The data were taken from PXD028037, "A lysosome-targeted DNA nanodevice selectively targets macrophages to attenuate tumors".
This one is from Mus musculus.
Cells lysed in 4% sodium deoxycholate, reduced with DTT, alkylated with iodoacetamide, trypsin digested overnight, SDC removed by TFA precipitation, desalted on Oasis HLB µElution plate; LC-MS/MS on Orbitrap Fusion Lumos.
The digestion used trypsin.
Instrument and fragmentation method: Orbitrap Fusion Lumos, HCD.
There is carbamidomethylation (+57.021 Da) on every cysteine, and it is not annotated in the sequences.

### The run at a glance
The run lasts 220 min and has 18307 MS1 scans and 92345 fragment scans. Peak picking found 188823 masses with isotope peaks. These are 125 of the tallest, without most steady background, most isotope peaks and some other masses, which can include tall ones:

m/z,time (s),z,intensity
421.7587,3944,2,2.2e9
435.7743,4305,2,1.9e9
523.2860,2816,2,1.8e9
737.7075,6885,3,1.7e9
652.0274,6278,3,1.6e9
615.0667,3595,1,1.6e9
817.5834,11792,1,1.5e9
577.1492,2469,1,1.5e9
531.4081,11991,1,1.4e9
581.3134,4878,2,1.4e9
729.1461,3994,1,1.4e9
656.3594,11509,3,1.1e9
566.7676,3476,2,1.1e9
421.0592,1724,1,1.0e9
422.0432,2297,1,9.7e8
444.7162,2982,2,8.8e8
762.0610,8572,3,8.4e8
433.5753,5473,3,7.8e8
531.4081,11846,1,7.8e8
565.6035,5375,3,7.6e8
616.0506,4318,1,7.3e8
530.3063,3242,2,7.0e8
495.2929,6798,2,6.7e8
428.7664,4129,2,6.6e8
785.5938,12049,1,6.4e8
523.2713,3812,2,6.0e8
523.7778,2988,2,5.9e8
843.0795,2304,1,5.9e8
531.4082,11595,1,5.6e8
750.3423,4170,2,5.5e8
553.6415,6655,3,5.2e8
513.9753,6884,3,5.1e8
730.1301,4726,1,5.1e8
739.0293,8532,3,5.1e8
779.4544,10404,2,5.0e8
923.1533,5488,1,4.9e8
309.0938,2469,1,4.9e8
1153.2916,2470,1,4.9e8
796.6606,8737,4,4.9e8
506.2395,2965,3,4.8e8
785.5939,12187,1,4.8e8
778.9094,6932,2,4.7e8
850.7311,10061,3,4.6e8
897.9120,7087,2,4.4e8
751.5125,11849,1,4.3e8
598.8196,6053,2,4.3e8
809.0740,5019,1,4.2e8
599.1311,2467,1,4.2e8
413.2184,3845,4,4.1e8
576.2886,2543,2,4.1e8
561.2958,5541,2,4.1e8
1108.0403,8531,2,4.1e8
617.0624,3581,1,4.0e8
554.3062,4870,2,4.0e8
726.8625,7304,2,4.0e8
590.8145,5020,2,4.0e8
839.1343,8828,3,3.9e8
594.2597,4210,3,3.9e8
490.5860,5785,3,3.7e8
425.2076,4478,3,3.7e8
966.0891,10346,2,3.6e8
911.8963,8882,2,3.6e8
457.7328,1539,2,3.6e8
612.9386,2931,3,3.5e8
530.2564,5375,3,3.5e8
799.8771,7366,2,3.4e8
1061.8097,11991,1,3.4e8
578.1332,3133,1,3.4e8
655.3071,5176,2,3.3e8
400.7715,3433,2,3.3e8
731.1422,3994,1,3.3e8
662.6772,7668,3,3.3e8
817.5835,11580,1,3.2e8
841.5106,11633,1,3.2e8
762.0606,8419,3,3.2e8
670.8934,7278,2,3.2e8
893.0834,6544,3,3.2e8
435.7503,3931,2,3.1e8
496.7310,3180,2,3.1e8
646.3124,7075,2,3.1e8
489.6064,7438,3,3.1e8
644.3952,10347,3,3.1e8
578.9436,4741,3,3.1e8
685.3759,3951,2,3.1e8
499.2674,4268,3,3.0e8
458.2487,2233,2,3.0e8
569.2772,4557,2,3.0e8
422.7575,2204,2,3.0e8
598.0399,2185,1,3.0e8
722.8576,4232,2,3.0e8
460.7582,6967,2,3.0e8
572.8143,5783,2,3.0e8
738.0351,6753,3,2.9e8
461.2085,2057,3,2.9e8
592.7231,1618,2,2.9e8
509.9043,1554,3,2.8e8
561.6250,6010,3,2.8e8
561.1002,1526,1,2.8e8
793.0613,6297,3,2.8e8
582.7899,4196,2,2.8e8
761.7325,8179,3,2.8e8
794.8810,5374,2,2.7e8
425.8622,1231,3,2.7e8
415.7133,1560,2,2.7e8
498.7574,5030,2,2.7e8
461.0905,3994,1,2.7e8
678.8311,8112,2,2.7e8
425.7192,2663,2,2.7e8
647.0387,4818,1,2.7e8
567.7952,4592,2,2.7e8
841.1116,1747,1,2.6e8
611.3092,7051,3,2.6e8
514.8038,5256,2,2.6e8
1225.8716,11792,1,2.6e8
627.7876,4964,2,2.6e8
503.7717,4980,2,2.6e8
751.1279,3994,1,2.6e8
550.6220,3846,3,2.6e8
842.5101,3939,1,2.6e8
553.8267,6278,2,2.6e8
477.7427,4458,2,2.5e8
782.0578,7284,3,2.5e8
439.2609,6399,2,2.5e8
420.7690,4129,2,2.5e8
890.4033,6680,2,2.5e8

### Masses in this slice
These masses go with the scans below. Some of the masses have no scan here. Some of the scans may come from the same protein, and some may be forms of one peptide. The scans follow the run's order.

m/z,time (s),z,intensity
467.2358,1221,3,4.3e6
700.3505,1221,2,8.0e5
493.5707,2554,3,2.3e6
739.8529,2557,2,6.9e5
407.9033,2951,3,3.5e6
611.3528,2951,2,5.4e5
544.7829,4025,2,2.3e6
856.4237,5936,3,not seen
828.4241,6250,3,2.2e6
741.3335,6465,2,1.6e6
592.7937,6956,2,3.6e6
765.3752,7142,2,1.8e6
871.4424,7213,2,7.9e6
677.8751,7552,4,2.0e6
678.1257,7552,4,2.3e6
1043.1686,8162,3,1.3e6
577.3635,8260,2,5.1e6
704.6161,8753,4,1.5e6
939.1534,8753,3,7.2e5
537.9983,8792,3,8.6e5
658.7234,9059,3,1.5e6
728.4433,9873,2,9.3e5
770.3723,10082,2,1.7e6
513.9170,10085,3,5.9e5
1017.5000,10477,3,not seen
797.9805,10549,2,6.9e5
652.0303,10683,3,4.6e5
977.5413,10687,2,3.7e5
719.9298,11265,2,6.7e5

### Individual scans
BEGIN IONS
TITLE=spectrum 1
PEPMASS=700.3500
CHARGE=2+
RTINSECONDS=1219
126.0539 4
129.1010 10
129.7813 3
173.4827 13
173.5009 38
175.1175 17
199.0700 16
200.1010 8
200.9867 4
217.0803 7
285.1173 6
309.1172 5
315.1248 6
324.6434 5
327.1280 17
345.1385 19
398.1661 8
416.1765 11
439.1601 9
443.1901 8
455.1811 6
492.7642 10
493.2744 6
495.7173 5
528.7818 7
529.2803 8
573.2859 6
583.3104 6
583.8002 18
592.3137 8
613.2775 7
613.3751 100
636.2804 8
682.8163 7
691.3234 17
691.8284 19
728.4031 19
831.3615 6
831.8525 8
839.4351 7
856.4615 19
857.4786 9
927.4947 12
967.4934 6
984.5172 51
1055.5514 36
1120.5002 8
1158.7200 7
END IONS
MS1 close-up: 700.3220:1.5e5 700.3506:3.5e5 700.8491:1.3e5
Marked peaks: 175.1175 y1 +R | 613.3751 y5 | 728.4031 y6 +D | 856.4615 y7 +Q | 927.4947 y8 +A | 984.5172 y9 +G | 492.7642 y9^2+ | 1055.5514 y10 +A | 592.3137 y11^2+ +Q | 217.0803 b2 +DT | 345.1385 b3 +Q | 416.1765 b4 +A | 839.4351 y7-17 | 967.4934 y9-17 | 583.3104 y11-18^2+ | 583.8002 y11-17^2+ | 199.0700 b2-18 | 327.1280 b3-18 | 398.1661 b4-18 | 455.1811 b5-18 | 691.8284 parent-17^2+ | 200.1010 internal QA
Best hit: DTQAGAQDPVNKR - high, 99%

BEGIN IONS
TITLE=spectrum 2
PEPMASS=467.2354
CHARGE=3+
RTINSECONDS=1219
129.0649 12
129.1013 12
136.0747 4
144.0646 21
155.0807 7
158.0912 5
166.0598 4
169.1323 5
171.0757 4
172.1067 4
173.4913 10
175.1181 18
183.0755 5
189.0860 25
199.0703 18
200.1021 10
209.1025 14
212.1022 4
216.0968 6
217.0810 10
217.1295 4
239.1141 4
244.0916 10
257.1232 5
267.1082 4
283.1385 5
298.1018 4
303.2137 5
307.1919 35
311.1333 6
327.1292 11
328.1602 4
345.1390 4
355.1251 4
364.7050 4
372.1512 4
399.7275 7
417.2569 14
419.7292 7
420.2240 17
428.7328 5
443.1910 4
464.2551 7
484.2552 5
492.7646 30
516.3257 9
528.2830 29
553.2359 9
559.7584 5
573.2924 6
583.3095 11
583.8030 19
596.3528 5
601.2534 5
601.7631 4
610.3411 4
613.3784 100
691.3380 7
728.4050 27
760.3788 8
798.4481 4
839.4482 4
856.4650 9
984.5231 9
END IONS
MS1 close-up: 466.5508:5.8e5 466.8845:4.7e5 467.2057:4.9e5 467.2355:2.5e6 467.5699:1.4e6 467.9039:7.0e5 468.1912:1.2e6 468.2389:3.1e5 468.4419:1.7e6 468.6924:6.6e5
The same neutral mass as scan 1, at another charge and at about the same time. Recurring here: that scan's b2, b3, y1, y5, y6, y7, y9 and y9^2+.
Marked peaks: 175.1181 y1 +R | 303.2137 y2 +K | 417.2569 y3 +N | 516.3257 y4 +V | 613.3784 y5 +P | 307.1919 y5^2+ | 728.4050 y6 +D | 364.7050 y6^2+ | 856.4650 y7 +Q | 428.7328 y7^2+ | 464.2551 y8^2+ +A | 984.5231 y9 +G | 492.7646 y9^2+ | 528.2830 y10^2+ +A | 217.0810 b2 +DT | 345.1390 b3 +Q | 158.0912 y1-17 | 596.3528 y5-17 | 419.7292 y7-18^2+ | 420.2240 y7-17^2+ | 484.2552 y9-17^2+ | 583.3095 y11-18^2+ | 583.8030 y11-17^2+ | 199.0703 b2-18 | 327.1292 b3-18 | 189.0860 a2 | 129.0649 internal AG | 172.1067 internal QA-28 | 200.1021 internal QA | 216.0968 internal QD-28 | 244.0916 internal QD | 257.1232 internal QAG | 328.1602 internal QAGA | 372.1512 internal GAQD
Best hit: DTQAGAQDPVNKR - high, 99%

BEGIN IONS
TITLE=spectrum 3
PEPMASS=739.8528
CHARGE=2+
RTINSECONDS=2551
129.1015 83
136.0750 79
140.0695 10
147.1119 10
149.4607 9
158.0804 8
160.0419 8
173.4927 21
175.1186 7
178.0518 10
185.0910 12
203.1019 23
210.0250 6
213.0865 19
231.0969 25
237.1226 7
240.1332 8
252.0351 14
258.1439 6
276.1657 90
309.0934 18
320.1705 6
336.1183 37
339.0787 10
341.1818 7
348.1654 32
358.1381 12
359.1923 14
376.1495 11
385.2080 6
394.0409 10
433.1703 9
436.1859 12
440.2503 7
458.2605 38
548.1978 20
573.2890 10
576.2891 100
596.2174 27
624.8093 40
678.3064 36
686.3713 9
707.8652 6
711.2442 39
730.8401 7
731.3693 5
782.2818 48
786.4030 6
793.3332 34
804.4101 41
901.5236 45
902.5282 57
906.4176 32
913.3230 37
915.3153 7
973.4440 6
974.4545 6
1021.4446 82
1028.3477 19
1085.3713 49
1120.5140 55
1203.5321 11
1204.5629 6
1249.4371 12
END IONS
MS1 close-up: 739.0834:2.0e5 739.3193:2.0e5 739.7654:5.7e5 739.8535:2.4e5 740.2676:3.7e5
Marked peaks: 175.1186 y1 +R | 276.1657 y2 +T | 678.3064 y6 | 793.3332 y7 +D | 906.4176 y8 +L | 1021.4446 y9 +D | 1120.5140 y10 +V | 624.8093 y11^2+ +K | 231.0969 b2 +TE | 359.1923 b3 +K | 458.2605 b4 +V | 573.2890 b5 +D | 686.3713 b6 +L | 1203.5321 b11 | 213.0865 b2-18 | 341.1818 b3-18 | 440.2503 b4-18 | 203.1019 a2 | 730.8401 parent-18^2+
Best hit: TEKVDLDSAEDTR - high, 99%

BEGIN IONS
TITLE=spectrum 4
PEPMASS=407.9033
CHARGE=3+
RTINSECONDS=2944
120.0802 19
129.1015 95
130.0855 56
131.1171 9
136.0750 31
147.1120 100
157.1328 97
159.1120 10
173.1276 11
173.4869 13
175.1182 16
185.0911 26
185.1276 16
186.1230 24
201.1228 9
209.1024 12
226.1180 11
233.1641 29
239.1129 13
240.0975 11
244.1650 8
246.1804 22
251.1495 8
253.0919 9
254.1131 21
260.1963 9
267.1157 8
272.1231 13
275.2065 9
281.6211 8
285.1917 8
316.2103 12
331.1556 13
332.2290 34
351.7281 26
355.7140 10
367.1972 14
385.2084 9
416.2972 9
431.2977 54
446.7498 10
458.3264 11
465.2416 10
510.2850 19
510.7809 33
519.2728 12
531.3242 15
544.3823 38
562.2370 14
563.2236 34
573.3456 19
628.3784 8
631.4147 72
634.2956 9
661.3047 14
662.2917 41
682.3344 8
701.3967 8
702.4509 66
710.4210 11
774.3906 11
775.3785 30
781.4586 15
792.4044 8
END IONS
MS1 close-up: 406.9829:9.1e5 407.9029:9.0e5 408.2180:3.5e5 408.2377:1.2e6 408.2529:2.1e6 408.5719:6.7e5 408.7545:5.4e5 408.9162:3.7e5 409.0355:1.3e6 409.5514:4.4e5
Marked peaks: 147.1120 y1 +K | 246.1804 y2 +V | 458.3264 y4 +VL | 710.4210 y6 +HD | 355.7140 y6^2+ | 781.4586 y7 +A | 185.1276 b2 +AL | 129.1015 y1-18 | 130.0855 y1-17 | 446.7498 y8-17^2+ | 510.2850 y9-18^2+ | 510.7809 y9-17^2+ | 157.1328 a2 | 285.1917 a3 | 465.2416 internal HDVL
Best hit: ALQQAHDVLVK - high, 99%

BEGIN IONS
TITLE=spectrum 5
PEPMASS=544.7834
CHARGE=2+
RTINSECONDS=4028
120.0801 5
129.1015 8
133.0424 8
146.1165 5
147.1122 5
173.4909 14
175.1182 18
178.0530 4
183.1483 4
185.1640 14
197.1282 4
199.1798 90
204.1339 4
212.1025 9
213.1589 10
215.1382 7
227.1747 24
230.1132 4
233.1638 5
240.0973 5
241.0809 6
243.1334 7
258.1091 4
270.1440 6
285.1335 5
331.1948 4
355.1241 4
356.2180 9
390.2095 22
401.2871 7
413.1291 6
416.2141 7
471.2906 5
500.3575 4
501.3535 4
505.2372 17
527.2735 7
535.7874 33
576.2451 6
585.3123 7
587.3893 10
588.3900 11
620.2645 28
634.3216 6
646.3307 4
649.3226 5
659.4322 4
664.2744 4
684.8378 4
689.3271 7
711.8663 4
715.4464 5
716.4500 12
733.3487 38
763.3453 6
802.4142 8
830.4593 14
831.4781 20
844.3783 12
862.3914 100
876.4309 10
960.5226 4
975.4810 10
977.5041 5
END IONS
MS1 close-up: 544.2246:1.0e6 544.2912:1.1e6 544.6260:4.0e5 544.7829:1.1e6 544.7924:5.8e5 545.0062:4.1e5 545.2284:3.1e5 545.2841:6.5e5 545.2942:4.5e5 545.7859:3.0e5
Marked peaks: 175.1182 y1 +R | 390.2095 y3 +SQ | 505.2372 y4 +D | 620.2645 y5 +D | 733.3487 y6 +L | 862.3914 y7 +E | 975.4810 y8 +I | 227.1747 b2 +LI | 356.2180 b3 +E | 844.3783 y7-18 | 199.1798 a2 | 215.1382 internal IE-28 | 243.1334 internal IE
Best hit: LIELDDSQR - high, 99%

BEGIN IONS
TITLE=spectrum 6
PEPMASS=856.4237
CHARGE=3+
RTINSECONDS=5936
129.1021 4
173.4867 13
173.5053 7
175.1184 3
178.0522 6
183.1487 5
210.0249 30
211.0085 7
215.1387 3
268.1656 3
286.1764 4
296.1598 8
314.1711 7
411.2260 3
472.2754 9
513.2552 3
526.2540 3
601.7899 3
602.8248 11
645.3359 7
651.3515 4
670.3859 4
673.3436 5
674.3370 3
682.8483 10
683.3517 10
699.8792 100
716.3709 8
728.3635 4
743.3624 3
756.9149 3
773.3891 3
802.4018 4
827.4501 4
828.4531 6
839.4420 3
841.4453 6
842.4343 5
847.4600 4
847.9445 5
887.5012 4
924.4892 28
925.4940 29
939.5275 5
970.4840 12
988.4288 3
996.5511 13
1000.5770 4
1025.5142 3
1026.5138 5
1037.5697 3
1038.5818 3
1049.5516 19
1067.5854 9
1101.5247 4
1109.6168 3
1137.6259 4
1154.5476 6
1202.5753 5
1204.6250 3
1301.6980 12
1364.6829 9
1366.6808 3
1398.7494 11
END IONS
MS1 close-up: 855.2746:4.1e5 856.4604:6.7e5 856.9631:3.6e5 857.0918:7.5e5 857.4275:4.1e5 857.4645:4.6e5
Marked peaks: 839.4420 y6 | 1025.5142 y8 +AD | 513.2552 y8^2+ | 1154.5476 y9 +E | 1364.6829 y11 +PI | 682.8483 y11^2+ | 728.3635 b7 | 841.4453 b8 +I | 970.4840 b9 +E | 1101.5247 b10 +M | 1202.5753 b11 +T | 601.7899 b11^2+ | 129.1021 y1-18 | 674.3370 y11-17^2+ | 683.3517 y11^2+ M+1 | 1026.5138 y8 M+1
Best hit: KPQESSAIEMTPIEADYSWQKK via the M+1 peak - fairly high, 90%

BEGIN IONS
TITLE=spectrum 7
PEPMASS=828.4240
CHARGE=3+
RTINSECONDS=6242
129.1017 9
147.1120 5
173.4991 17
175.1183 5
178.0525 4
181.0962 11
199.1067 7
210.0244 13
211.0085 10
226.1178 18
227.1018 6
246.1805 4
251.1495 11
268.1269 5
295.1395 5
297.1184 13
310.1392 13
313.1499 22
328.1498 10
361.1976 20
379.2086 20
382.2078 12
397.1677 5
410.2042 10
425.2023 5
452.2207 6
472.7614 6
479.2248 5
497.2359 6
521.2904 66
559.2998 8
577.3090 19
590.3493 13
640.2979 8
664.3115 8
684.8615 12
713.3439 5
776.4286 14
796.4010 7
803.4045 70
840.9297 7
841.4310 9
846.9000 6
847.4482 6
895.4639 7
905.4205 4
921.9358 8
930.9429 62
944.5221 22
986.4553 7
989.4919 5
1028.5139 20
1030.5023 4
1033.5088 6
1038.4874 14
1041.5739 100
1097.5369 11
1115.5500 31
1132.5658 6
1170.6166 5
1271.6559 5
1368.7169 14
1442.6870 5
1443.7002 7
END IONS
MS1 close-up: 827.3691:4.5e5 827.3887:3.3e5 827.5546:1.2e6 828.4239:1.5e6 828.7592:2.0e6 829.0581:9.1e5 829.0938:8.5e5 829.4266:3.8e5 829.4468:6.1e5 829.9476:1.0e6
Marked peaks: 147.1120 y1 +K | 246.1805 y2 +V | 590.3493 y6 | 776.4286 y7 +W | 944.5221 y9 +PA | 472.7614 y9^2+ | 1041.5739 y10 +P | 521.2904 y10^2+ | 1170.6166 y11 +E | 1271.6559 y12 +T | 1368.7169 y13 +P | 684.8615 y13^2+ | 840.9297 y16^2+ +PQS | 251.1495 b2 +HL | 379.2086 b3 +Q | 577.3090 b5 +PT | 803.4045 b7 +PE | 1028.5139 b9 +PQ | 1115.5500 b10 +S | 1442.6870 b13 +PTE | 129.1017 y1-18 | 361.1976 b3-18 | 559.2998 b5-18 | 1097.5369 b10-18 | 713.3439 b13-17^2+ | 181.0962 internal PT-18 | 199.1067 internal PT | 226.1178 internal QP | 227.1018 internal PE | 295.1395 internal PQS-18 | 310.1392 internal TPE-18 | 313.1499 internal PQS | 328.1498 internal TPE | 410.2042 internal PQSP | 425.2023 internal PTPE | 841.4310 y16^2+ M+1 | 1443.7002 b13 M+1
Best hit: HLQPTPEPQSPTEPPAWGSSIVK - high, 99%

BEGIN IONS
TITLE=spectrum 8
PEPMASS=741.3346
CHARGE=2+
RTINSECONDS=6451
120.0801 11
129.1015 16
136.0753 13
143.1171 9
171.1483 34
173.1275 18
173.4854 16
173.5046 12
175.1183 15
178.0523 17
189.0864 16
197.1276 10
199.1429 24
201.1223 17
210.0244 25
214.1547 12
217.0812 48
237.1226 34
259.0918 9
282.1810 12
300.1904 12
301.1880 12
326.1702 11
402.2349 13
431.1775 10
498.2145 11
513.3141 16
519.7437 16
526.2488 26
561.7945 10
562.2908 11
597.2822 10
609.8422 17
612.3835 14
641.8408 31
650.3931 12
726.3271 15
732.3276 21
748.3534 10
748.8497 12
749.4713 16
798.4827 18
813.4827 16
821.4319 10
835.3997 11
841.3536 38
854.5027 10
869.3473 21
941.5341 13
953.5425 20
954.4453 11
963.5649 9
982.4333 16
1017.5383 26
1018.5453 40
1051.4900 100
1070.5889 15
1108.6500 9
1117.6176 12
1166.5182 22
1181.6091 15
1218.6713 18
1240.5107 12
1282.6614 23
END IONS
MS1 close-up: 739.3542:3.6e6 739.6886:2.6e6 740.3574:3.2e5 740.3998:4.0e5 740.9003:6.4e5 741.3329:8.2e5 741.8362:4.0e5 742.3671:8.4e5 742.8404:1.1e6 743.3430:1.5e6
Marked peaks: 175.1183 y1 +R | 498.2145 y3 +CY | 597.2822 y4 +V | 726.3271 y5 +E | 841.3536 y6 +D | 954.4453 y7 +L | 1051.4900 y8 +P | 526.2488 y8^2+ | 1166.5182 y9 +D | 217.0812 b2 +TD | 431.1775 b4 +VD | 189.0864 a2 | 732.3276 parent-18^2+ | 326.1702 internal DPL | 136.0753 imm. Y
Best hit: TDVDPLDEVCYR - high, 99%

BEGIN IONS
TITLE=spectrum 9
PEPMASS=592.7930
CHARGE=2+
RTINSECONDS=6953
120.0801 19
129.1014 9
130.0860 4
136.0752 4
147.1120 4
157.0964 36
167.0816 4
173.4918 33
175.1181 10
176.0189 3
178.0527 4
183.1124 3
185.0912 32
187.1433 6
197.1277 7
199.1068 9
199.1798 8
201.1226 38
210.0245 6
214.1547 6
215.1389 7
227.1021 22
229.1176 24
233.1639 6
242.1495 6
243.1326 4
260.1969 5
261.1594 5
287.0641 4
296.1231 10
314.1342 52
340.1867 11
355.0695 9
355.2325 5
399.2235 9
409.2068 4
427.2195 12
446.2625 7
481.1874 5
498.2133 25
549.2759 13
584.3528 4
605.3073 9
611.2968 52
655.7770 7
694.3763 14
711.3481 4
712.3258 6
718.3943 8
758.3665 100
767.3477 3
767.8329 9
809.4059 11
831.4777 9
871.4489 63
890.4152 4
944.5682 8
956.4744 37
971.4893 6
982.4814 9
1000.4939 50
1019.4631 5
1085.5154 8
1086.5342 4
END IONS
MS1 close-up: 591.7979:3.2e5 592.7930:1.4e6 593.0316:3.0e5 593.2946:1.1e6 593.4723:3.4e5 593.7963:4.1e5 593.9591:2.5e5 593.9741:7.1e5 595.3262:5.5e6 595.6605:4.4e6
Marked peaks: 175.1181 y1 +R | 498.2133 y3 +CY | 611.2968 y4 +L | 758.3665 y5 +F | 871.4489 y6 +L | 1000.4939 y7 +E | 549.2759 y8^2+ +P | 185.0912 b2 +SP | 314.1342 b3 +E | 427.2195 b4 +L | 481.1874 y3-17 | 982.4814 y7-18 | 167.0816 b2-18 | 296.1231 b3-18 | 409.2068 b4-18 | 157.0964 a2 | 399.2235 a4 | 199.1068 internal PE-28 | 215.1389 internal EL-28 | 227.1021 internal PE | 233.1639 internal LF-28 | 243.1326 internal EL | 261.1594 internal LF | 340.1867 internal PEL | 120.0801 imm. F | 136.0752 imm. Y
Best hit: SPELFLCYR - high, 99%

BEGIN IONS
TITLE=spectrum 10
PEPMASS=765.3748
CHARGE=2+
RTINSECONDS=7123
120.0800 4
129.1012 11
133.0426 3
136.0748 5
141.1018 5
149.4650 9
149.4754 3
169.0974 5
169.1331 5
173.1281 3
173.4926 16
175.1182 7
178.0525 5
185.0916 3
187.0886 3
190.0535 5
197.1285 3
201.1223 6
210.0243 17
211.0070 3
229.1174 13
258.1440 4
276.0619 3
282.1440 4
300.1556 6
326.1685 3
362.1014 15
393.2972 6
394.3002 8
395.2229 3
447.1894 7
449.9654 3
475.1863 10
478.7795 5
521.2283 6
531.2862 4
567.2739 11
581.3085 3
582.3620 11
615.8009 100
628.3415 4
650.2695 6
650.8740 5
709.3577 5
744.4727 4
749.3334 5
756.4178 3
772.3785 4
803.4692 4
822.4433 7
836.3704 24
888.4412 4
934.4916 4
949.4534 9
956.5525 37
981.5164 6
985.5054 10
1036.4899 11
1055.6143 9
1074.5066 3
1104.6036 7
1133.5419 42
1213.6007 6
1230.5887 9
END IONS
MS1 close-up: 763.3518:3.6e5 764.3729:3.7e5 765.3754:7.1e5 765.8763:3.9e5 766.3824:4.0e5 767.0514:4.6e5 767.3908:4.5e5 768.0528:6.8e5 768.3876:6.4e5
Marked peaks: 175.1182 y1 +R | 521.2283 y3 +WC | 650.2695 y4 +E | 749.3334 y5 +V | 836.3704 y6 +S | 949.4534 y7 +I | 1036.4899 y8 +S | 1133.5419 y9 +P | 567.2739 y9^2+ | 1230.5887 y10 +P | 615.8009 y10^2+ | 229.1174 b2 +ID | 300.1556 b3 +A | 282.1440 b3-18 | 201.1223 a2 | 141.1018 internal AP-28 | 169.0974 internal AP | 185.0916 internal PS | 133.0426 imm. C(cam)
Best hit: IDAPPSISVEWCR - high, 99%

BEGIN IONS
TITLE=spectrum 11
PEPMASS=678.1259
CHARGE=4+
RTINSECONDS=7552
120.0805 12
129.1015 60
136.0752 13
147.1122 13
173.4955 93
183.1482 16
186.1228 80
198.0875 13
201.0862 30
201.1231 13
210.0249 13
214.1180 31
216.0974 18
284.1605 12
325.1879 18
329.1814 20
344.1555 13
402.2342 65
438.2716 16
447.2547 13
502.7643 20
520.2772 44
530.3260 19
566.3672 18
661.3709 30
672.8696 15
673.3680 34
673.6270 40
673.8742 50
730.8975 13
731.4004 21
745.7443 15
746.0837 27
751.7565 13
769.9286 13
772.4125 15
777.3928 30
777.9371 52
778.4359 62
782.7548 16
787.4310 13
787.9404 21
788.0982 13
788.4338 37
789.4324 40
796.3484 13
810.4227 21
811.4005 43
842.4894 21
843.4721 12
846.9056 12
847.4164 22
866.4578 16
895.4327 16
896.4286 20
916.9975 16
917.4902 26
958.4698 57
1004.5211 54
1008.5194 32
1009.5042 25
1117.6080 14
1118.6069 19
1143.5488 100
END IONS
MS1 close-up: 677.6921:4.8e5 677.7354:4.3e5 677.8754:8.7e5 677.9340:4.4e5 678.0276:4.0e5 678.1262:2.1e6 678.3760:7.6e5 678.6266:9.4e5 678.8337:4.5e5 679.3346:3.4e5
Marked peaks: 147.1122 y1 +K | 402.2342 y4 +PGT | 530.3260 y5 +K | 661.3709 y6 +M | 789.4324 y7 +Q | 917.4902 y8 +Q | 1004.5211 y9 +S | 502.7643 y9^2+ | 1117.6080 y10 +L | 672.8696 y12^2+ +NL | 777.9371 y14^2+ +PI | 216.0974 b2 +QS | 329.1814 b3 +I | 129.1015 y1-18 | 772.4125 y7-17 | 198.0875 b2-18 | 796.3484 b7-18 | 895.4327 b8-18 | 1008.5194 b9-18 | 1009.5042 b9-17 | 673.8742 b12-18^2+ | 730.8975 b13-18^2+ | 731.4004 b13-17^2+ | 787.4310 b14-18^2+ | 787.9404 b14-17^2+ | 673.3680 parent-18^4+ | 673.6270 parent-17^4+ | 201.1231 internal SI | 325.1879 internal PIN | 344.1555 internal SQQ | 438.2716 internal PINL | 778.4359 y14^2+ M+1 | 896.4286 b8-18 M+1 | 1118.6069 y10 M+1
Best hit: QSIQQNDVLKPINLLSQQMKPGTK via the M+1 peak - high, 99%

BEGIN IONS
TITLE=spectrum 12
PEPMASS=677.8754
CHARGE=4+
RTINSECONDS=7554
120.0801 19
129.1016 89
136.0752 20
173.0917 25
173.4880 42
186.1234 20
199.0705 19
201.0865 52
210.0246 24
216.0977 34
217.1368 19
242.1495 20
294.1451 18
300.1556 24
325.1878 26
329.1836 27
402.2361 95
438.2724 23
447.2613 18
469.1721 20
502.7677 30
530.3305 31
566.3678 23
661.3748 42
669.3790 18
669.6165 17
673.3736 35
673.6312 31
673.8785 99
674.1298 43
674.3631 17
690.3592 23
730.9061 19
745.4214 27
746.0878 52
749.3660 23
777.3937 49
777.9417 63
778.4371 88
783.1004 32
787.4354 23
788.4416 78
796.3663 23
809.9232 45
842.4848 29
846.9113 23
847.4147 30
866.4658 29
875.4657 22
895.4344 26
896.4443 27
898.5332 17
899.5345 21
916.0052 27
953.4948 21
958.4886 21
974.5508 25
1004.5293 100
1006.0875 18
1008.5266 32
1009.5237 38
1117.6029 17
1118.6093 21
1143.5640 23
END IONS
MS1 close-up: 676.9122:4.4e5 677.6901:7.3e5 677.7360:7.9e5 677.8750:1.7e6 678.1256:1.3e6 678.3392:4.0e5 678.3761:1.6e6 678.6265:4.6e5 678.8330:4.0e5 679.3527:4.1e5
Marked peaks: 402.2361 y4 | 530.3305 y5 +K | 661.3748 y6 +M | 1004.5293 y9 +SQQ | 502.7677 y9^2+ | 1117.6029 y10 +L | 777.9417 y14^2+ | 898.5332 y16^2+ +LK | 216.0977 b2 +QS | 329.1836 b3 +I | 129.1016 y1-18 | 199.0705 b2-17 | 796.3663 b7-18 | 895.4344 b8-18 | 1008.5266 b9-18 | 673.8785 b12-18^2+ | 674.3631 b12-17^2+ | 730.9061 b13-18^2+ | 787.4354 b14-18^2+ | 673.3736 parent-18^4+ | 673.6312 parent-17^4+ | 325.1878 internal PIN | 438.2724 internal PINL | 778.4371 y14^2+ M+1 | 896.4443 b8-18 M+1 | 1009.5237 b9-18 M+1 | 1118.6093 y10 M+1
Best hit: QSIQQNDVLKPINLLSQQMKPGTK - fairly high, 90%

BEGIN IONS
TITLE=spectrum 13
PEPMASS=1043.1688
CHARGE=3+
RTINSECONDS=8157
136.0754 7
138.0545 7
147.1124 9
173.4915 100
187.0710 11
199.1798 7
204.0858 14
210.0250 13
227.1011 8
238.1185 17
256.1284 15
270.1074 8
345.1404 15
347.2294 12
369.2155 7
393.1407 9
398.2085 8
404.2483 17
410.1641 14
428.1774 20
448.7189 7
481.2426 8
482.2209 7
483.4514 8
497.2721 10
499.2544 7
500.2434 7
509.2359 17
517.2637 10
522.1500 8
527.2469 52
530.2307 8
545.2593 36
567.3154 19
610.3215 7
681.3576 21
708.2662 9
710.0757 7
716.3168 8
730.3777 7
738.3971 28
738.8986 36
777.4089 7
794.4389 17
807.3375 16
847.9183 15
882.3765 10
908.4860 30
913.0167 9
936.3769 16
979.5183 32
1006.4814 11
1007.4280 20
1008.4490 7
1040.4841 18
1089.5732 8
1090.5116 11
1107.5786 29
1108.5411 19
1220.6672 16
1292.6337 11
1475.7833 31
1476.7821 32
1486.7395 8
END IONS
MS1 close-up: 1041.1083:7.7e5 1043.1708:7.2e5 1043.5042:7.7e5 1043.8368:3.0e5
Marked peaks: 147.1124 y1 +K | 347.2294 y3 +SL | 404.2483 y4 +G | 567.3154 y5 +Y | 681.3576 y6 +N | 794.4389 y7 +L | 908.4860 y8 +N | 979.5183 y9 +A | 1107.5786 y10 +Q | 1220.6672 y11 +L | 1475.7833 y14 +PSA | 738.3971 y14^2+ | 345.1404 b4 | 545.2593 b6 +TV | 777.4089 y7-17 | 1089.5732 y10-18 | 428.1774 b5-18 | 527.2469 b6-18 | 517.2637 a6 | 238.1185 internal PSA-18 | 256.1284 internal PSA | 369.2155 internal PSAL | 497.2721 internal PSALQ | 708.2662 internal PEGYTC | 136.0754 imm. Y | 738.8986 y14^2+ M+1 | 1476.7821 y14 M+1
Best hit: SAGETVPEGYTCVEATPSALQANLNYGSLK - fairly high, 90%

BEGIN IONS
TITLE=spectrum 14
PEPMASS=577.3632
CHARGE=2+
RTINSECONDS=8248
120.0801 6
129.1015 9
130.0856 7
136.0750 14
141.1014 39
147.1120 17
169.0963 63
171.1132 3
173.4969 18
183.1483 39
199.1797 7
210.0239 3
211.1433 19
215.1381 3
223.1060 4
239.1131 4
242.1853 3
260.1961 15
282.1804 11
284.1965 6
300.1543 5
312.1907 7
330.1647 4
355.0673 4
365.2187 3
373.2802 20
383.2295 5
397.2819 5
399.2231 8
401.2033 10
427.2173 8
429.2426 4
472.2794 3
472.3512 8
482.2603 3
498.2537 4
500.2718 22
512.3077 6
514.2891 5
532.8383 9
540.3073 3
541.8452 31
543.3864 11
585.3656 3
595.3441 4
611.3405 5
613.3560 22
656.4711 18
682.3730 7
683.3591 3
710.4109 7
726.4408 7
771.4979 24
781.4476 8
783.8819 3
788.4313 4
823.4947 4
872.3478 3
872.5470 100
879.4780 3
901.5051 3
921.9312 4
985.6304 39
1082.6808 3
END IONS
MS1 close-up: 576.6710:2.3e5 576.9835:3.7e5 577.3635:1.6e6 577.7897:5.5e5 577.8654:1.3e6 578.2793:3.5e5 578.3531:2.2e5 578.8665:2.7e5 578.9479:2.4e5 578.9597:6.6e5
Marked peaks: 147.1120 y1 +K | 260.1961 y2 +I | 373.2802 y3 +I | 472.3512 y4 +V | 543.3864 y5 +A | 656.4711 y6 +I | 771.4979 y7 +D | 872.5470 y8 +T | 985.6304 y9 +I | 1082.6808 y10 +P | 541.8452 y10^2+ | 169.0963 b2 +AP | 282.1804 b3 +I | 383.2295 b4 +T | 498.2537 b5 +D | 611.3405 b6 +I | 682.3730 b7 +A | 781.4476 b8 +V | 129.1015 y1-18 | 130.0856 y1-17 | 242.1853 y2-18 | 532.8383 y10-18^2+ | 365.2187 b4-18 | 141.1014 a2 | 171.1132 internal AV | 183.1483 internal PI-28 | 211.1433 internal PI | 215.1381 internal IT | 284.1965 internal IAV | 300.1543 internal DIA | 312.1907 internal PIT | 330.1647 internal ITD | 397.2819 internal IAVI | 399.2231 internal DIAV | 401.2033 internal TDIA | 427.2173 internal PITD
Best hit: APITDIAVIIK - high, 99%

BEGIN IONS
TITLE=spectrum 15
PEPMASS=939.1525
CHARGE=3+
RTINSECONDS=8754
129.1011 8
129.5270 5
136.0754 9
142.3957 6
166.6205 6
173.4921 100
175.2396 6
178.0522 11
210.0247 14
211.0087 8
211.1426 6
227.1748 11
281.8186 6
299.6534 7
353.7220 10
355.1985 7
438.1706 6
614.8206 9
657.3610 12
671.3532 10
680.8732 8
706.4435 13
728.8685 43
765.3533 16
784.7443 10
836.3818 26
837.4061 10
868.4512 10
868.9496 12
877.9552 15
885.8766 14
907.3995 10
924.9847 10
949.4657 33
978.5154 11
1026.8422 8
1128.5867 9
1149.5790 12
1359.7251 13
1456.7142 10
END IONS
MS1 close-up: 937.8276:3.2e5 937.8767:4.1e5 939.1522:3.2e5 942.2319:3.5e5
Marked peaks: 765.3533 y6 | 836.3818 y7 +A | 949.4657 y8 +L | 1149.5790 y10 +SL | 1359.7251 y12 +PL | 614.8206 b11^2+ | 671.3532 b12^2+ +L | 1456.7142 b13 +D | 728.8685 b13^2+ | 129.1011 y1-18 | 978.5154 y18-18^2+ | 355.1985 b6-18^2+ | 868.4512 b16-18^2+ | 868.9496 b16-17^2+ | 924.9847 b17-18^2+ | 211.1426 internal PL | 227.1748 internal LL
Best hit: KAIEREDVETGLDPLSLLATECVEK - fairly high, 90%

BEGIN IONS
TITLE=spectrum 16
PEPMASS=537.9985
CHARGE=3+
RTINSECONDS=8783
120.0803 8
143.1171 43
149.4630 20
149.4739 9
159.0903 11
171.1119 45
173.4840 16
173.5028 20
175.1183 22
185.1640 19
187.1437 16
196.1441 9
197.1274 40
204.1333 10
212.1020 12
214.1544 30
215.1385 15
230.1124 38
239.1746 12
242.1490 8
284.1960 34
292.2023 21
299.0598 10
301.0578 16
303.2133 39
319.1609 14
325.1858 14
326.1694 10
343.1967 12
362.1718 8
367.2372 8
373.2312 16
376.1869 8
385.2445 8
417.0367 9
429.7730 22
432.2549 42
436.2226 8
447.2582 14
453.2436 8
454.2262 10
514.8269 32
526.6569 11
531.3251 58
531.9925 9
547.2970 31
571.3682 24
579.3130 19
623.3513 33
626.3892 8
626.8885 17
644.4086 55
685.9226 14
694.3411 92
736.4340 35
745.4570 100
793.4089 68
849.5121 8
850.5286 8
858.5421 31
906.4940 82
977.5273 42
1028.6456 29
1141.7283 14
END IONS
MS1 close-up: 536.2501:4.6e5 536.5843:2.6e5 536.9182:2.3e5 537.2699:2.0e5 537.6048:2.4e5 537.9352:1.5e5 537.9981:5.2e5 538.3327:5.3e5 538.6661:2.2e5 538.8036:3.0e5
Marked peaks: 175.1183 y1 +R | 303.2133 y2 +K | 432.2549 y3 +E | 531.3251 y4 +V | 644.4086 y5 +L | 745.4570 y6 +T | 373.2312 y6^2+ | 858.5421 y7 +L | 429.7730 y7^2+ | 1028.6456 y9 +GL | 514.8269 y9^2+ | 1141.7283 y10 +L | 571.3682 y10^2+ | 685.9226 y12^2+ +TQ | 242.1490 b2 +QL | 343.1967 b3 +T | 626.8885 y11-17^2+ | 325.1858 b3-18 | 326.1694 b3-17 | 453.2436 b4-18 | 454.2262 b4-17 | 623.3513 b6-18 | 736.4340 b7-18 | 849.5121 b8-18 | 214.1544 a2 | 531.9925 parent-18^3+ | 143.1171 internal LG-28 | 171.1119 internal LG | 187.1437 internal LT-28 | 197.1274 internal LT-18 | 212.1020 internal TQ-18 | 215.1385 internal LT | 230.1124 internal TQ | 284.1960 internal LGL | 385.2445 internal GLLT
Best hit: QLTQLGLLTLVEKR - high, 99%

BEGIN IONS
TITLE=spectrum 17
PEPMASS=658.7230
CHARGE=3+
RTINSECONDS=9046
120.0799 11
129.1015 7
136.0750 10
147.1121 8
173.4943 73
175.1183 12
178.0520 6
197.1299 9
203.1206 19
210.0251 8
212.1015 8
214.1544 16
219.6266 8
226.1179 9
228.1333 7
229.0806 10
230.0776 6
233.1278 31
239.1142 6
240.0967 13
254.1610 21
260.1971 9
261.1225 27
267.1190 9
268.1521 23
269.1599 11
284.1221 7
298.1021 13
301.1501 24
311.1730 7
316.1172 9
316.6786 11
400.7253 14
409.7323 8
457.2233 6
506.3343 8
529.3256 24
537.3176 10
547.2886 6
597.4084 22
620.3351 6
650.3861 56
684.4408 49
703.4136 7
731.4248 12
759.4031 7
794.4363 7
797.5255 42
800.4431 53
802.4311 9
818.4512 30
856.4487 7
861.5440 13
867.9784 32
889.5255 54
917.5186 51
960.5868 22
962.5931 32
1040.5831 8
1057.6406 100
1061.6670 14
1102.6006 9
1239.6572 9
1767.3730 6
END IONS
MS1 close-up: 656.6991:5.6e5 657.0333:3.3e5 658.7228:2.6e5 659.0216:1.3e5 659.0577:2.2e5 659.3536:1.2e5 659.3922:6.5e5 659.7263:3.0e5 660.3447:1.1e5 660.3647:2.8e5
Marked peaks: 175.1183 y1 +R | 597.4084 y5 | 684.4408 y6 +S | 797.5255 y7 +L | 960.5868 y8 +Y | 1057.6406 y9 +P | 529.3256 y9^2+ | 254.1610 b2 +RP | 219.6266 b4^2+ +SP | 268.1521 b5^2+ +P | 316.6786 b6^2+ +P | 731.4248 b7 +V | 818.4512 b8 +S | 409.7323 b8^2+ | 917.5186 b9 +V | 800.4431 b8-18 | 400.7253 b8-18^2+ | 889.5255 a9 | 197.1299 internal PV | 233.1278 internal PY-28 | 261.1225 internal PY | 136.0750 imm. Y
Best hit: RPSPPPVSVPYLSPLVLR - high, 99%

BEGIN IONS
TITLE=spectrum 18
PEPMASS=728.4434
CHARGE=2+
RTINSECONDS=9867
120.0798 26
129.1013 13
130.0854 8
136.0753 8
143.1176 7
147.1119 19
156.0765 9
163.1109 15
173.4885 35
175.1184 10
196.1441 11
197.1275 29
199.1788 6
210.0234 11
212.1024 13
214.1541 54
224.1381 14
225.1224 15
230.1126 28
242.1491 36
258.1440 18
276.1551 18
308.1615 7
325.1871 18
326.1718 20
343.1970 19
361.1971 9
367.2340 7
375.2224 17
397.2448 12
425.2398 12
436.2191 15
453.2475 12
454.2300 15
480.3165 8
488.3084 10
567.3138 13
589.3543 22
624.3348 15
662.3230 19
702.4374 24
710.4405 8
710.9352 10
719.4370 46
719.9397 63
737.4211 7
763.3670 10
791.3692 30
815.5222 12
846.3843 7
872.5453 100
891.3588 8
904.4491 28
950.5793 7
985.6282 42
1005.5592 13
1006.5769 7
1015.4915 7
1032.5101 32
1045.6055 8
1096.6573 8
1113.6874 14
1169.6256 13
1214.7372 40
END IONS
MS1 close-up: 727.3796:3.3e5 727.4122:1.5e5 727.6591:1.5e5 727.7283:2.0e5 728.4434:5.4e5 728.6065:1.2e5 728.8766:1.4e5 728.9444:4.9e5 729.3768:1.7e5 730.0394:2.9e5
Against scan 16, this peptide measures about 156.10 Da lighter. The peaks in common include that scan's b2 and b3. Moved by the same mass: scan 16's y2 to 147.1119 (y1 here), y3 to 276.1551 (y2 here), y4 to 375.2224 (y3 here), y5 to 488.3084 (y4 here), y6 to 589.3543 (y5 here).
Marked peaks: 147.1119 y1 +K | 276.1551 y2 +E | 375.2224 y3 +V | 488.3084 y4 +L | 589.3543 y5 +T | 702.4374 y6 +L | 815.5222 y7 +L | 872.5453 y8 +G | 985.6282 y9 +L | 1113.6874 y10 +Q | 1214.7372 y11 +T | 242.1491 b2 +QL | 343.1970 b3 +T | 129.1013 y1-18 | 130.0854 y1-17 | 258.1440 y2-18 | 1096.6573 y10-17 | 224.1381 b2-18 | 225.1224 b2-17 | 325.1871 b3-18 | 326.1718 b3-17 | 453.2475 b4-18 | 454.2300 b4-17 | 567.3138 b5-17 | 624.3348 b6-17 | 737.4211 b7-17 | 214.1541 a2 | 719.4370 parent-18^2+ | 212.1024 internal TQ-18 | 230.1126 internal TQ | 719.9397 parent-18^2+ M+1
Best hit: QLTQLGLLTLVEK - high, 99%

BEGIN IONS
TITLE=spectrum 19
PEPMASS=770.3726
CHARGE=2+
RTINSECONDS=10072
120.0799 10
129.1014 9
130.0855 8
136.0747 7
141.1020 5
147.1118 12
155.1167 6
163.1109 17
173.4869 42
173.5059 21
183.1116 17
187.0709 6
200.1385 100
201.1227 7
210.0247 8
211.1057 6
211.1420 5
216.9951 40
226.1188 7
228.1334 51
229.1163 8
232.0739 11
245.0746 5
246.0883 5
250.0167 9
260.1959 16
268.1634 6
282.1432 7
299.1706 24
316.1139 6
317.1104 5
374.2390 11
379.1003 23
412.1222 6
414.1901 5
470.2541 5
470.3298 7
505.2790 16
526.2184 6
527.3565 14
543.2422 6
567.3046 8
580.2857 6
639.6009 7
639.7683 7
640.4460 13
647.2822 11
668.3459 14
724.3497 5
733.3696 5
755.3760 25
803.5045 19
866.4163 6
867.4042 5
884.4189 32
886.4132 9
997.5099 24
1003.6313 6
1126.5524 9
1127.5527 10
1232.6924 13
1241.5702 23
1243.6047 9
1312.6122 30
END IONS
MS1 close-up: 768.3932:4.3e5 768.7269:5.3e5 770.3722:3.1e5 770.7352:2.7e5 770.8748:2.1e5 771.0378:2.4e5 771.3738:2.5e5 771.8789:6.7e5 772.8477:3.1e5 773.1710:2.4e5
Marked peaks: 147.1118 y1 +K | 260.1959 y2 +L | 374.2390 y3 +N | 505.2790 y4 +M | 668.3459 y5 +Y | 755.3760 y6 +S | 884.4189 y7 +E | 997.5099 y8 +I | 1126.5524 y9 +E | 1241.5702 y10 +D | 1312.6122 y11 +A | 228.1334 b2 +NL | 299.1706 b3 +A | 543.2422 b5 +DE | 129.1014 y1-18 | 130.0855 y1-17 | 866.4163 y7-18 | 867.4042 y7-17 | 211.1057 b2-17 | 282.1432 b3-17 | 526.2184 b5-17 | 200.1385 a2 | 187.0709 internal AD | 245.0746 internal DE | 246.0883 internal MN | 316.1139 internal ADE | 136.0747 imm. Y | 1127.5527 y9 M+1
Best hit: NLADEIESYMNLK - high, 99%

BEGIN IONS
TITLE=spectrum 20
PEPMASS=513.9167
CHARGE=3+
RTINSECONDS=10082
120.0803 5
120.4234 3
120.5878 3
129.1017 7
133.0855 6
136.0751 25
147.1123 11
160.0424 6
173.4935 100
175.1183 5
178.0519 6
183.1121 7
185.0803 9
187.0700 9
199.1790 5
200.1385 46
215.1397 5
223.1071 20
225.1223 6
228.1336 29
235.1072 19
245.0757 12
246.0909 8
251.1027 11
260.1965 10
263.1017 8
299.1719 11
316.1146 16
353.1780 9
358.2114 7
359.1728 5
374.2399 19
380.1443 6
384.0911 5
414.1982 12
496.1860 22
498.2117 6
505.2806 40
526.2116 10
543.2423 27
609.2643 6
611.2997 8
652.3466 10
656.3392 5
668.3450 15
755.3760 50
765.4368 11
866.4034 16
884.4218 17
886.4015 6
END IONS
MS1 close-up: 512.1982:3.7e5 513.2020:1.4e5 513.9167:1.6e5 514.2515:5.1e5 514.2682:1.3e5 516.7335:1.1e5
Same neutral mass as scan 19, in a different charge state and at about the same time. The peaks in common include scan 19's b5, y1, y2, y3, y4, y5, y6 and y7.
Marked peaks: 147.1123 y1 +K | 260.1965 y2 +L | 374.2399 y3 +N | 505.2806 y4 +M | 668.3450 y5 +Y | 755.3760 y6 +S | 884.4218 y7 +E | 228.1336 b2 +NL | 299.1719 b3 +A | 414.1982 b4 +D | 543.2423 b5 +E | 129.1017 y1-18 | 866.4034 y7-18 | 526.2116 b5-17 | 200.1385 a2 | 187.0700 internal AD | 223.1071 internal SY-28 | 245.0757 internal DE | 246.0909 internal MN | 251.1027 internal SY | 316.1146 internal ADE | 359.1728 internal MNL | 380.1443 internal ESY | 496.1860 internal SYMN | 136.0751 imm. Y
Best hit: NLADEIESYMNLK - high, 99%

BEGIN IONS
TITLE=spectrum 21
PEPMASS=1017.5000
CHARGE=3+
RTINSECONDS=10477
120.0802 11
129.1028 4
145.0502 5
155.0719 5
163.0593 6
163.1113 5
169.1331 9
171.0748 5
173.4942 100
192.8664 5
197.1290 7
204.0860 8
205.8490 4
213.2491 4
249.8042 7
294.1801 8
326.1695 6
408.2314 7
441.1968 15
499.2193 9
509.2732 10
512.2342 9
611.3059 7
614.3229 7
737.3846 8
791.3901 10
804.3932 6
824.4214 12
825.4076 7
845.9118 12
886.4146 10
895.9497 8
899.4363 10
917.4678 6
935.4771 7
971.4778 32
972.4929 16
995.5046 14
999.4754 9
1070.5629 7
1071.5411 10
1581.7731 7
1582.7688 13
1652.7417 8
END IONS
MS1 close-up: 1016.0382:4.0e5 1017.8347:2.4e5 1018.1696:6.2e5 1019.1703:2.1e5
Marked peaks: 294.1801 y2 +FK | 408.2314 y3 +N | 509.2732 y4 +T | 737.3846 y6 +EV | 824.4214 y7 +S | 971.4778 y8 +F | 1070.5629 y9 +V | 1581.7731 y14 | 791.3901 y14^2+ | 935.4771 b10 | 129.1028 y1-18 | 171.0748 b2-18 | 917.4678 b10-18 | 326.1695 internal PVE | 441.1968 internal PVED | 512.2342 internal PVEDA | 611.3059 internal PVEDAV | 120.0802 imm. F | 1582.7688 y14 M+1
Best hit: TSTGSTSTVLFSTQAPVEDAVFSEVTNFK - fairly high, 90%

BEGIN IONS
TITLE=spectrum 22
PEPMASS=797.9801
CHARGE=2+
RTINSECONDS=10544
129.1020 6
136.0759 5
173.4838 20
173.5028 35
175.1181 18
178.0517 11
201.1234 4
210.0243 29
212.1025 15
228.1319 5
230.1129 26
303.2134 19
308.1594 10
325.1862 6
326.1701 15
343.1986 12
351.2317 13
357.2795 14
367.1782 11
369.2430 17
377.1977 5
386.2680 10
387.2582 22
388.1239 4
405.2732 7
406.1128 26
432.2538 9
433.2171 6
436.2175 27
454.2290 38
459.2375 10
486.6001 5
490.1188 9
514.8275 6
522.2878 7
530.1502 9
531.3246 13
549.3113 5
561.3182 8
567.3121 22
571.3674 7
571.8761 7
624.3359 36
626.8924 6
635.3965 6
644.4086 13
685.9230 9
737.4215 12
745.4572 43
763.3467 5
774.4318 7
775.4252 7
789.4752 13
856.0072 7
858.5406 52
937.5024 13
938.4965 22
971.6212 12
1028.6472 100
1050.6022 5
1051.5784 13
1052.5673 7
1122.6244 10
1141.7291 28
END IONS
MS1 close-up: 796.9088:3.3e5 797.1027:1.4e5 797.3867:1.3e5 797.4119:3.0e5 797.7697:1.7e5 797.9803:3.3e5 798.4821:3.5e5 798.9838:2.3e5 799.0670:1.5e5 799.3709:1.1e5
Relative to scan 16, the neutral mass is about 17.03 Da lighter. Recurring here: scan 16's y5, y6, y7, y9, y9^2+, y10, y10^2+ and y12^2+. Moved by the same mass: scan 16's b3 to 326.1701.
Marked peaks: 175.1181 y1 +R | 303.2134 y2 +K | 432.2538 y3 +E | 531.3246 y4 +V | 644.4086 y5 +L | 745.4572 y6 +T | 858.5406 y7 +L | 971.6212 y8 +L | 1028.6472 y9 +G | 514.8275 y9^2+ | 1141.7291 y10 +L | 571.3674 y10^2+ | 635.3965 y11^2+ +Q | 685.9230 y12^2+ +T | 326.1701 b3 +(-17.03)-QLT | 454.2290 b4 +Q | 567.3121 b5 +L | 624.3359 b6 +G | 737.4215 b7 +L | 308.1594 b3-18 | 436.2175 b4-18 | 789.4752 parent-17^2+ | 212.1025 internal TQ-18 | 230.1129 internal TQ | 325.1862 internal LTQ-18 | 343.1986 internal LTQ
Best hit: (-17.03)-QLTQLGLLTLVEKR - high, 99%

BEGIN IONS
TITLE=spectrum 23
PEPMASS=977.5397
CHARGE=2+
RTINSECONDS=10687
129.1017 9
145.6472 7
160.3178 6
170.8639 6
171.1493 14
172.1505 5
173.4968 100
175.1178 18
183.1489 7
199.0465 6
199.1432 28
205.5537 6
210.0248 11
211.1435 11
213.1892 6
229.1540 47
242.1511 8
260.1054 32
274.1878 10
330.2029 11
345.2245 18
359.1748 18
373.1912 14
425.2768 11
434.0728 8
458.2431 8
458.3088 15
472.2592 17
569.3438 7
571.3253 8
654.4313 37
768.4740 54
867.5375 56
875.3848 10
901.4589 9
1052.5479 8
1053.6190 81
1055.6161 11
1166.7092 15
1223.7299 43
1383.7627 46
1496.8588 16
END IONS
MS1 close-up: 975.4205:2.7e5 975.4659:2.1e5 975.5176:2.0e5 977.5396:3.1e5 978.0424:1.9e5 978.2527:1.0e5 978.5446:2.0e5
Marked peaks: 175.1178 y1 +R | 274.1878 y2 +V | 345.2245 y3 +A | 458.3088 y4 +L | 654.4313 y6 +PV | 768.4740 y7 +N | 867.5375 y8 +V | 1053.6190 y9 +W | 1166.7092 y10 +L | 1223.7299 y11 +G | 1383.7627 y12 +C | 1496.8588 y13 +L | 199.1432 b2 +VV | 458.2431 b4 +MQ | 571.3253 b5 +L | 901.4589 b8 +CGL | 171.1493 a2 | 242.1511 internal QL | 260.1054 internal MQ | 359.1748 internal VMQ | 373.1912 internal MQL | 472.2592 internal VMQL
Best hit: VVMQLCGLWVNPVLAVR - high, 99%

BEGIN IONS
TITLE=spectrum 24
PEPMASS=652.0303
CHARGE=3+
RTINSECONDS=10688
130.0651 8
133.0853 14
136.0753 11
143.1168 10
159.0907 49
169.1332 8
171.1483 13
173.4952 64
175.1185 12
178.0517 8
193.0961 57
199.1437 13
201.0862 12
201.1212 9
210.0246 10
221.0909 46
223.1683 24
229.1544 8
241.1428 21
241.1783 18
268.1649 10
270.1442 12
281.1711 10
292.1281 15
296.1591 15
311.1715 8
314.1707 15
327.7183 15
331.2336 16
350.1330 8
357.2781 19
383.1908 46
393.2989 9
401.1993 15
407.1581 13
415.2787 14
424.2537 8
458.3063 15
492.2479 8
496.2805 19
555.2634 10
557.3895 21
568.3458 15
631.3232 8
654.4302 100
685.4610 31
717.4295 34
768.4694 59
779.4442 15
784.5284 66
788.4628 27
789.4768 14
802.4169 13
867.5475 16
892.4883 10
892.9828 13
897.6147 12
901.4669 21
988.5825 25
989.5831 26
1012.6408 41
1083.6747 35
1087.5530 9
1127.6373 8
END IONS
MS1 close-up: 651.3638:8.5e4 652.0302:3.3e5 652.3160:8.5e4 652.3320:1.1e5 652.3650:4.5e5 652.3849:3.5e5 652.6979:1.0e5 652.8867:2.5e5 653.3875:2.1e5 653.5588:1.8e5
The same neutral mass as scan 23, in a different charge state and at about the same time. The peaks in common include scan 23's b2, b8, y1, y4, y6, y7 and y8.
Marked peaks: 175.1185 y1 +R | 458.3063 y4 +LAV | 654.4302 y6 +PV | 327.7183 y6^2+ | 768.4694 y7 +N | 867.5475 y8 +V | 199.1437 b2 +VV | 901.4669 b8 | 1087.5530 b9 +W | 171.1483 a2 | 311.1715 internal VNP | 424.2537 internal NPVL | 159.0907 imm. W
Best hit: VVMQLCGLWVNPVLAVR - fairly high, 90%
Probable co-eluting peptide: GYADIVQLLLAK, charge 2, m/z 652.39; its peaks: 221.0909 b2 | 292.1281 b3 | 331.2336 y3 | 407.1581 b4 | 685.4610 y6 | 784.5284 y7 | 897.6147 y8 | 1012.6408 y9 | 1083.6747 y10

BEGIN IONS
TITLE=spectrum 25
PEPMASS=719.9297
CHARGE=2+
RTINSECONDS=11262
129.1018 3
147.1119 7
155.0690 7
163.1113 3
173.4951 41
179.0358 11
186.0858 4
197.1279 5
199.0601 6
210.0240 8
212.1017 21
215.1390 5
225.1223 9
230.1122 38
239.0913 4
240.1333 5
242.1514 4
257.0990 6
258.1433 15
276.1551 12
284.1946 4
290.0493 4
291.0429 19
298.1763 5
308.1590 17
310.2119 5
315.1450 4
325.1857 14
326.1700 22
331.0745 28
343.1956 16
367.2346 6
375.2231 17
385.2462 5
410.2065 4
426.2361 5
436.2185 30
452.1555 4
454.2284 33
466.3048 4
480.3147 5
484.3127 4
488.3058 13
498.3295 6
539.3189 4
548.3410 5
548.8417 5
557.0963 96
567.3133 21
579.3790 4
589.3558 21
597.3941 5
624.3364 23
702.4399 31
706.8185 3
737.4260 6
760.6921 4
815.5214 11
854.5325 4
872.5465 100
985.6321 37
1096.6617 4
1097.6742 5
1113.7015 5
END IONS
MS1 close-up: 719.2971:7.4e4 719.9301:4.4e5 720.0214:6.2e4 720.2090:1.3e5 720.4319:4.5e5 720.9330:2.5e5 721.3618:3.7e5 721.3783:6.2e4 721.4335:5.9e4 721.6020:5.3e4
Compared with scan 18, the neutral mass is about 17.03 Da lighter. The peaks in common include that scan's y3, y4, y5, y6, y7, y8, y9 and y10. Moved by the same mass: that scan's b2 to 225.1223, b3 to 326.1700.
Marked peaks: 147.1119 y1 +K | 276.1551 y2 +E | 375.2231 y3 +V | 488.3058 y4 +L | 589.3558 y5 +T | 702.4399 y6 +L | 815.5214 y7 +L | 872.5465 y8 +G | 985.6321 y9 +L | 1113.7015 y10 +Q | 225.1223 b2 +(-17.03)-QL | 326.1700 b3 +T | 454.2284 b4 +Q | 567.3133 b5 +L | 624.3364 b6 +G | 737.4260 b7 +L | 129.1018 y1-18 | 258.1433 y2-18 | 854.5325 y8-18 | 484.3127 y9-18^2+ | 1096.6617 y10-17 | 548.3410 y10-18^2+ | 548.8417 y10-17^2+ | 308.1590 b3-18 | 436.2185 b4-18 | 197.1279 a2 | 298.1763 a3 | 426.2361 a4 | 539.3189 a5 | 212.1017 internal TQ-18 | 215.1390 internal LT | 230.1122 internal TQ | 242.1514 internal QL | 284.1946 internal LGL | 325.1857 internal LTQ-18 | 343.1956 internal LTQ | 385.2462 internal GLLT | 1097.6742 y10-17 M+1
Best hit: (-17.03)-QLTQLGLLTLVEK - high, 99%

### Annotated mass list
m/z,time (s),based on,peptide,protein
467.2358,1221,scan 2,DTQAGAQDPVNKR,Dennd4c
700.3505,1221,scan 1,DTQAGAQDPVNKR,Dennd4c
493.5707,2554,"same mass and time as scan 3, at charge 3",TEKVDLDSAEDTR,Dennd4c
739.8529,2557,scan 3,TEKVDLDSAEDTR,Dennd4c
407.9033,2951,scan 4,ALQQAHDVLVK,Dennd4c
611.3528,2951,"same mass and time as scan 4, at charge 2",ALQQAHDVLVK,Dennd4c
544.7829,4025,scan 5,LIELDDSQR,Dennd4c
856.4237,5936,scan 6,KPQESSAIEMTPIEADYSWQKK via the M+1 peak,Dennd4c
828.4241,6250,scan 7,HLQPTPEPQSPTEPPAWGSSIVK,Dennd4c
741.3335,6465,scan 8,TDVDPLDEVCYR,Dennd4c
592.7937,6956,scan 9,SPELFLCYR,Dennd4c
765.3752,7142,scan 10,IDAPPSISVEWCR,Dennd4c
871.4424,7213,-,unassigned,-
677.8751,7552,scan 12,QSIQQNDVLKPINLLSQQMKPGTK,Dennd4c
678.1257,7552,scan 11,QSIQQNDVLKPINLLSQQMKPGTK via the M+1 peak,Dennd4c
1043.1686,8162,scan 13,SAGETVPEGYTCVEATPSALQANLNYGSLK,Dennd4c
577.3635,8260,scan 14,APITDIAVIIK,Dennd4c
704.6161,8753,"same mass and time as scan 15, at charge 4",KAIEREDVETGLDPLSLLATECVEK,Dennd4c
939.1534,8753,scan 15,KAIEREDVETGLDPLSLLATECVEK,Dennd4c
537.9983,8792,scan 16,QLTQLGLLTLVEKR,Dennd4c
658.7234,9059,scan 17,RPSPPPVSVPYLSPLVLR,Dennd4c
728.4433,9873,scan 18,QLTQLGLLTLVEK,Dennd4c
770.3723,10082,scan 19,NLADEIESYMNLK,Dennd4c
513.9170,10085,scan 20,NLADEIESYMNLK,Dennd4c
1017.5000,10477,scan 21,TSTGSTSTVLFSTQAPVEDAVFSEVTNFK,Dennd4c
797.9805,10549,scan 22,(-17.03)-QLTQLGLLTLVEKR,Dennd4c
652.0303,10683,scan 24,VVMQLCGLWVNPVLAVR,Dennd4c
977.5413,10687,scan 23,VVMQLCGLWVNPVLAVR,Dennd4c
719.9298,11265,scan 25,(-17.03)-QLTQLGLLTLVEK,Dennd4c

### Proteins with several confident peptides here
- Scans 1, 2, 3, 4, 5, 6, 7, 8, 9, 10, 11, 12, 13, 14, 15, 16, 17, 18, 19, 20, 21, 22, 23, 24 and 25: 19 peptides of DENN domain-containing protein 4C (Dennd4c, A6H8H2). These scans cover residues 41-90, 287-300, 532-553, 660-681, 798-808, 812-840, 962-984, 996-1024, 1167-1179, 1187-1211, 1227-1239, 1674-1691, 1814-1837 and 1886-1898 of its 1906 residues.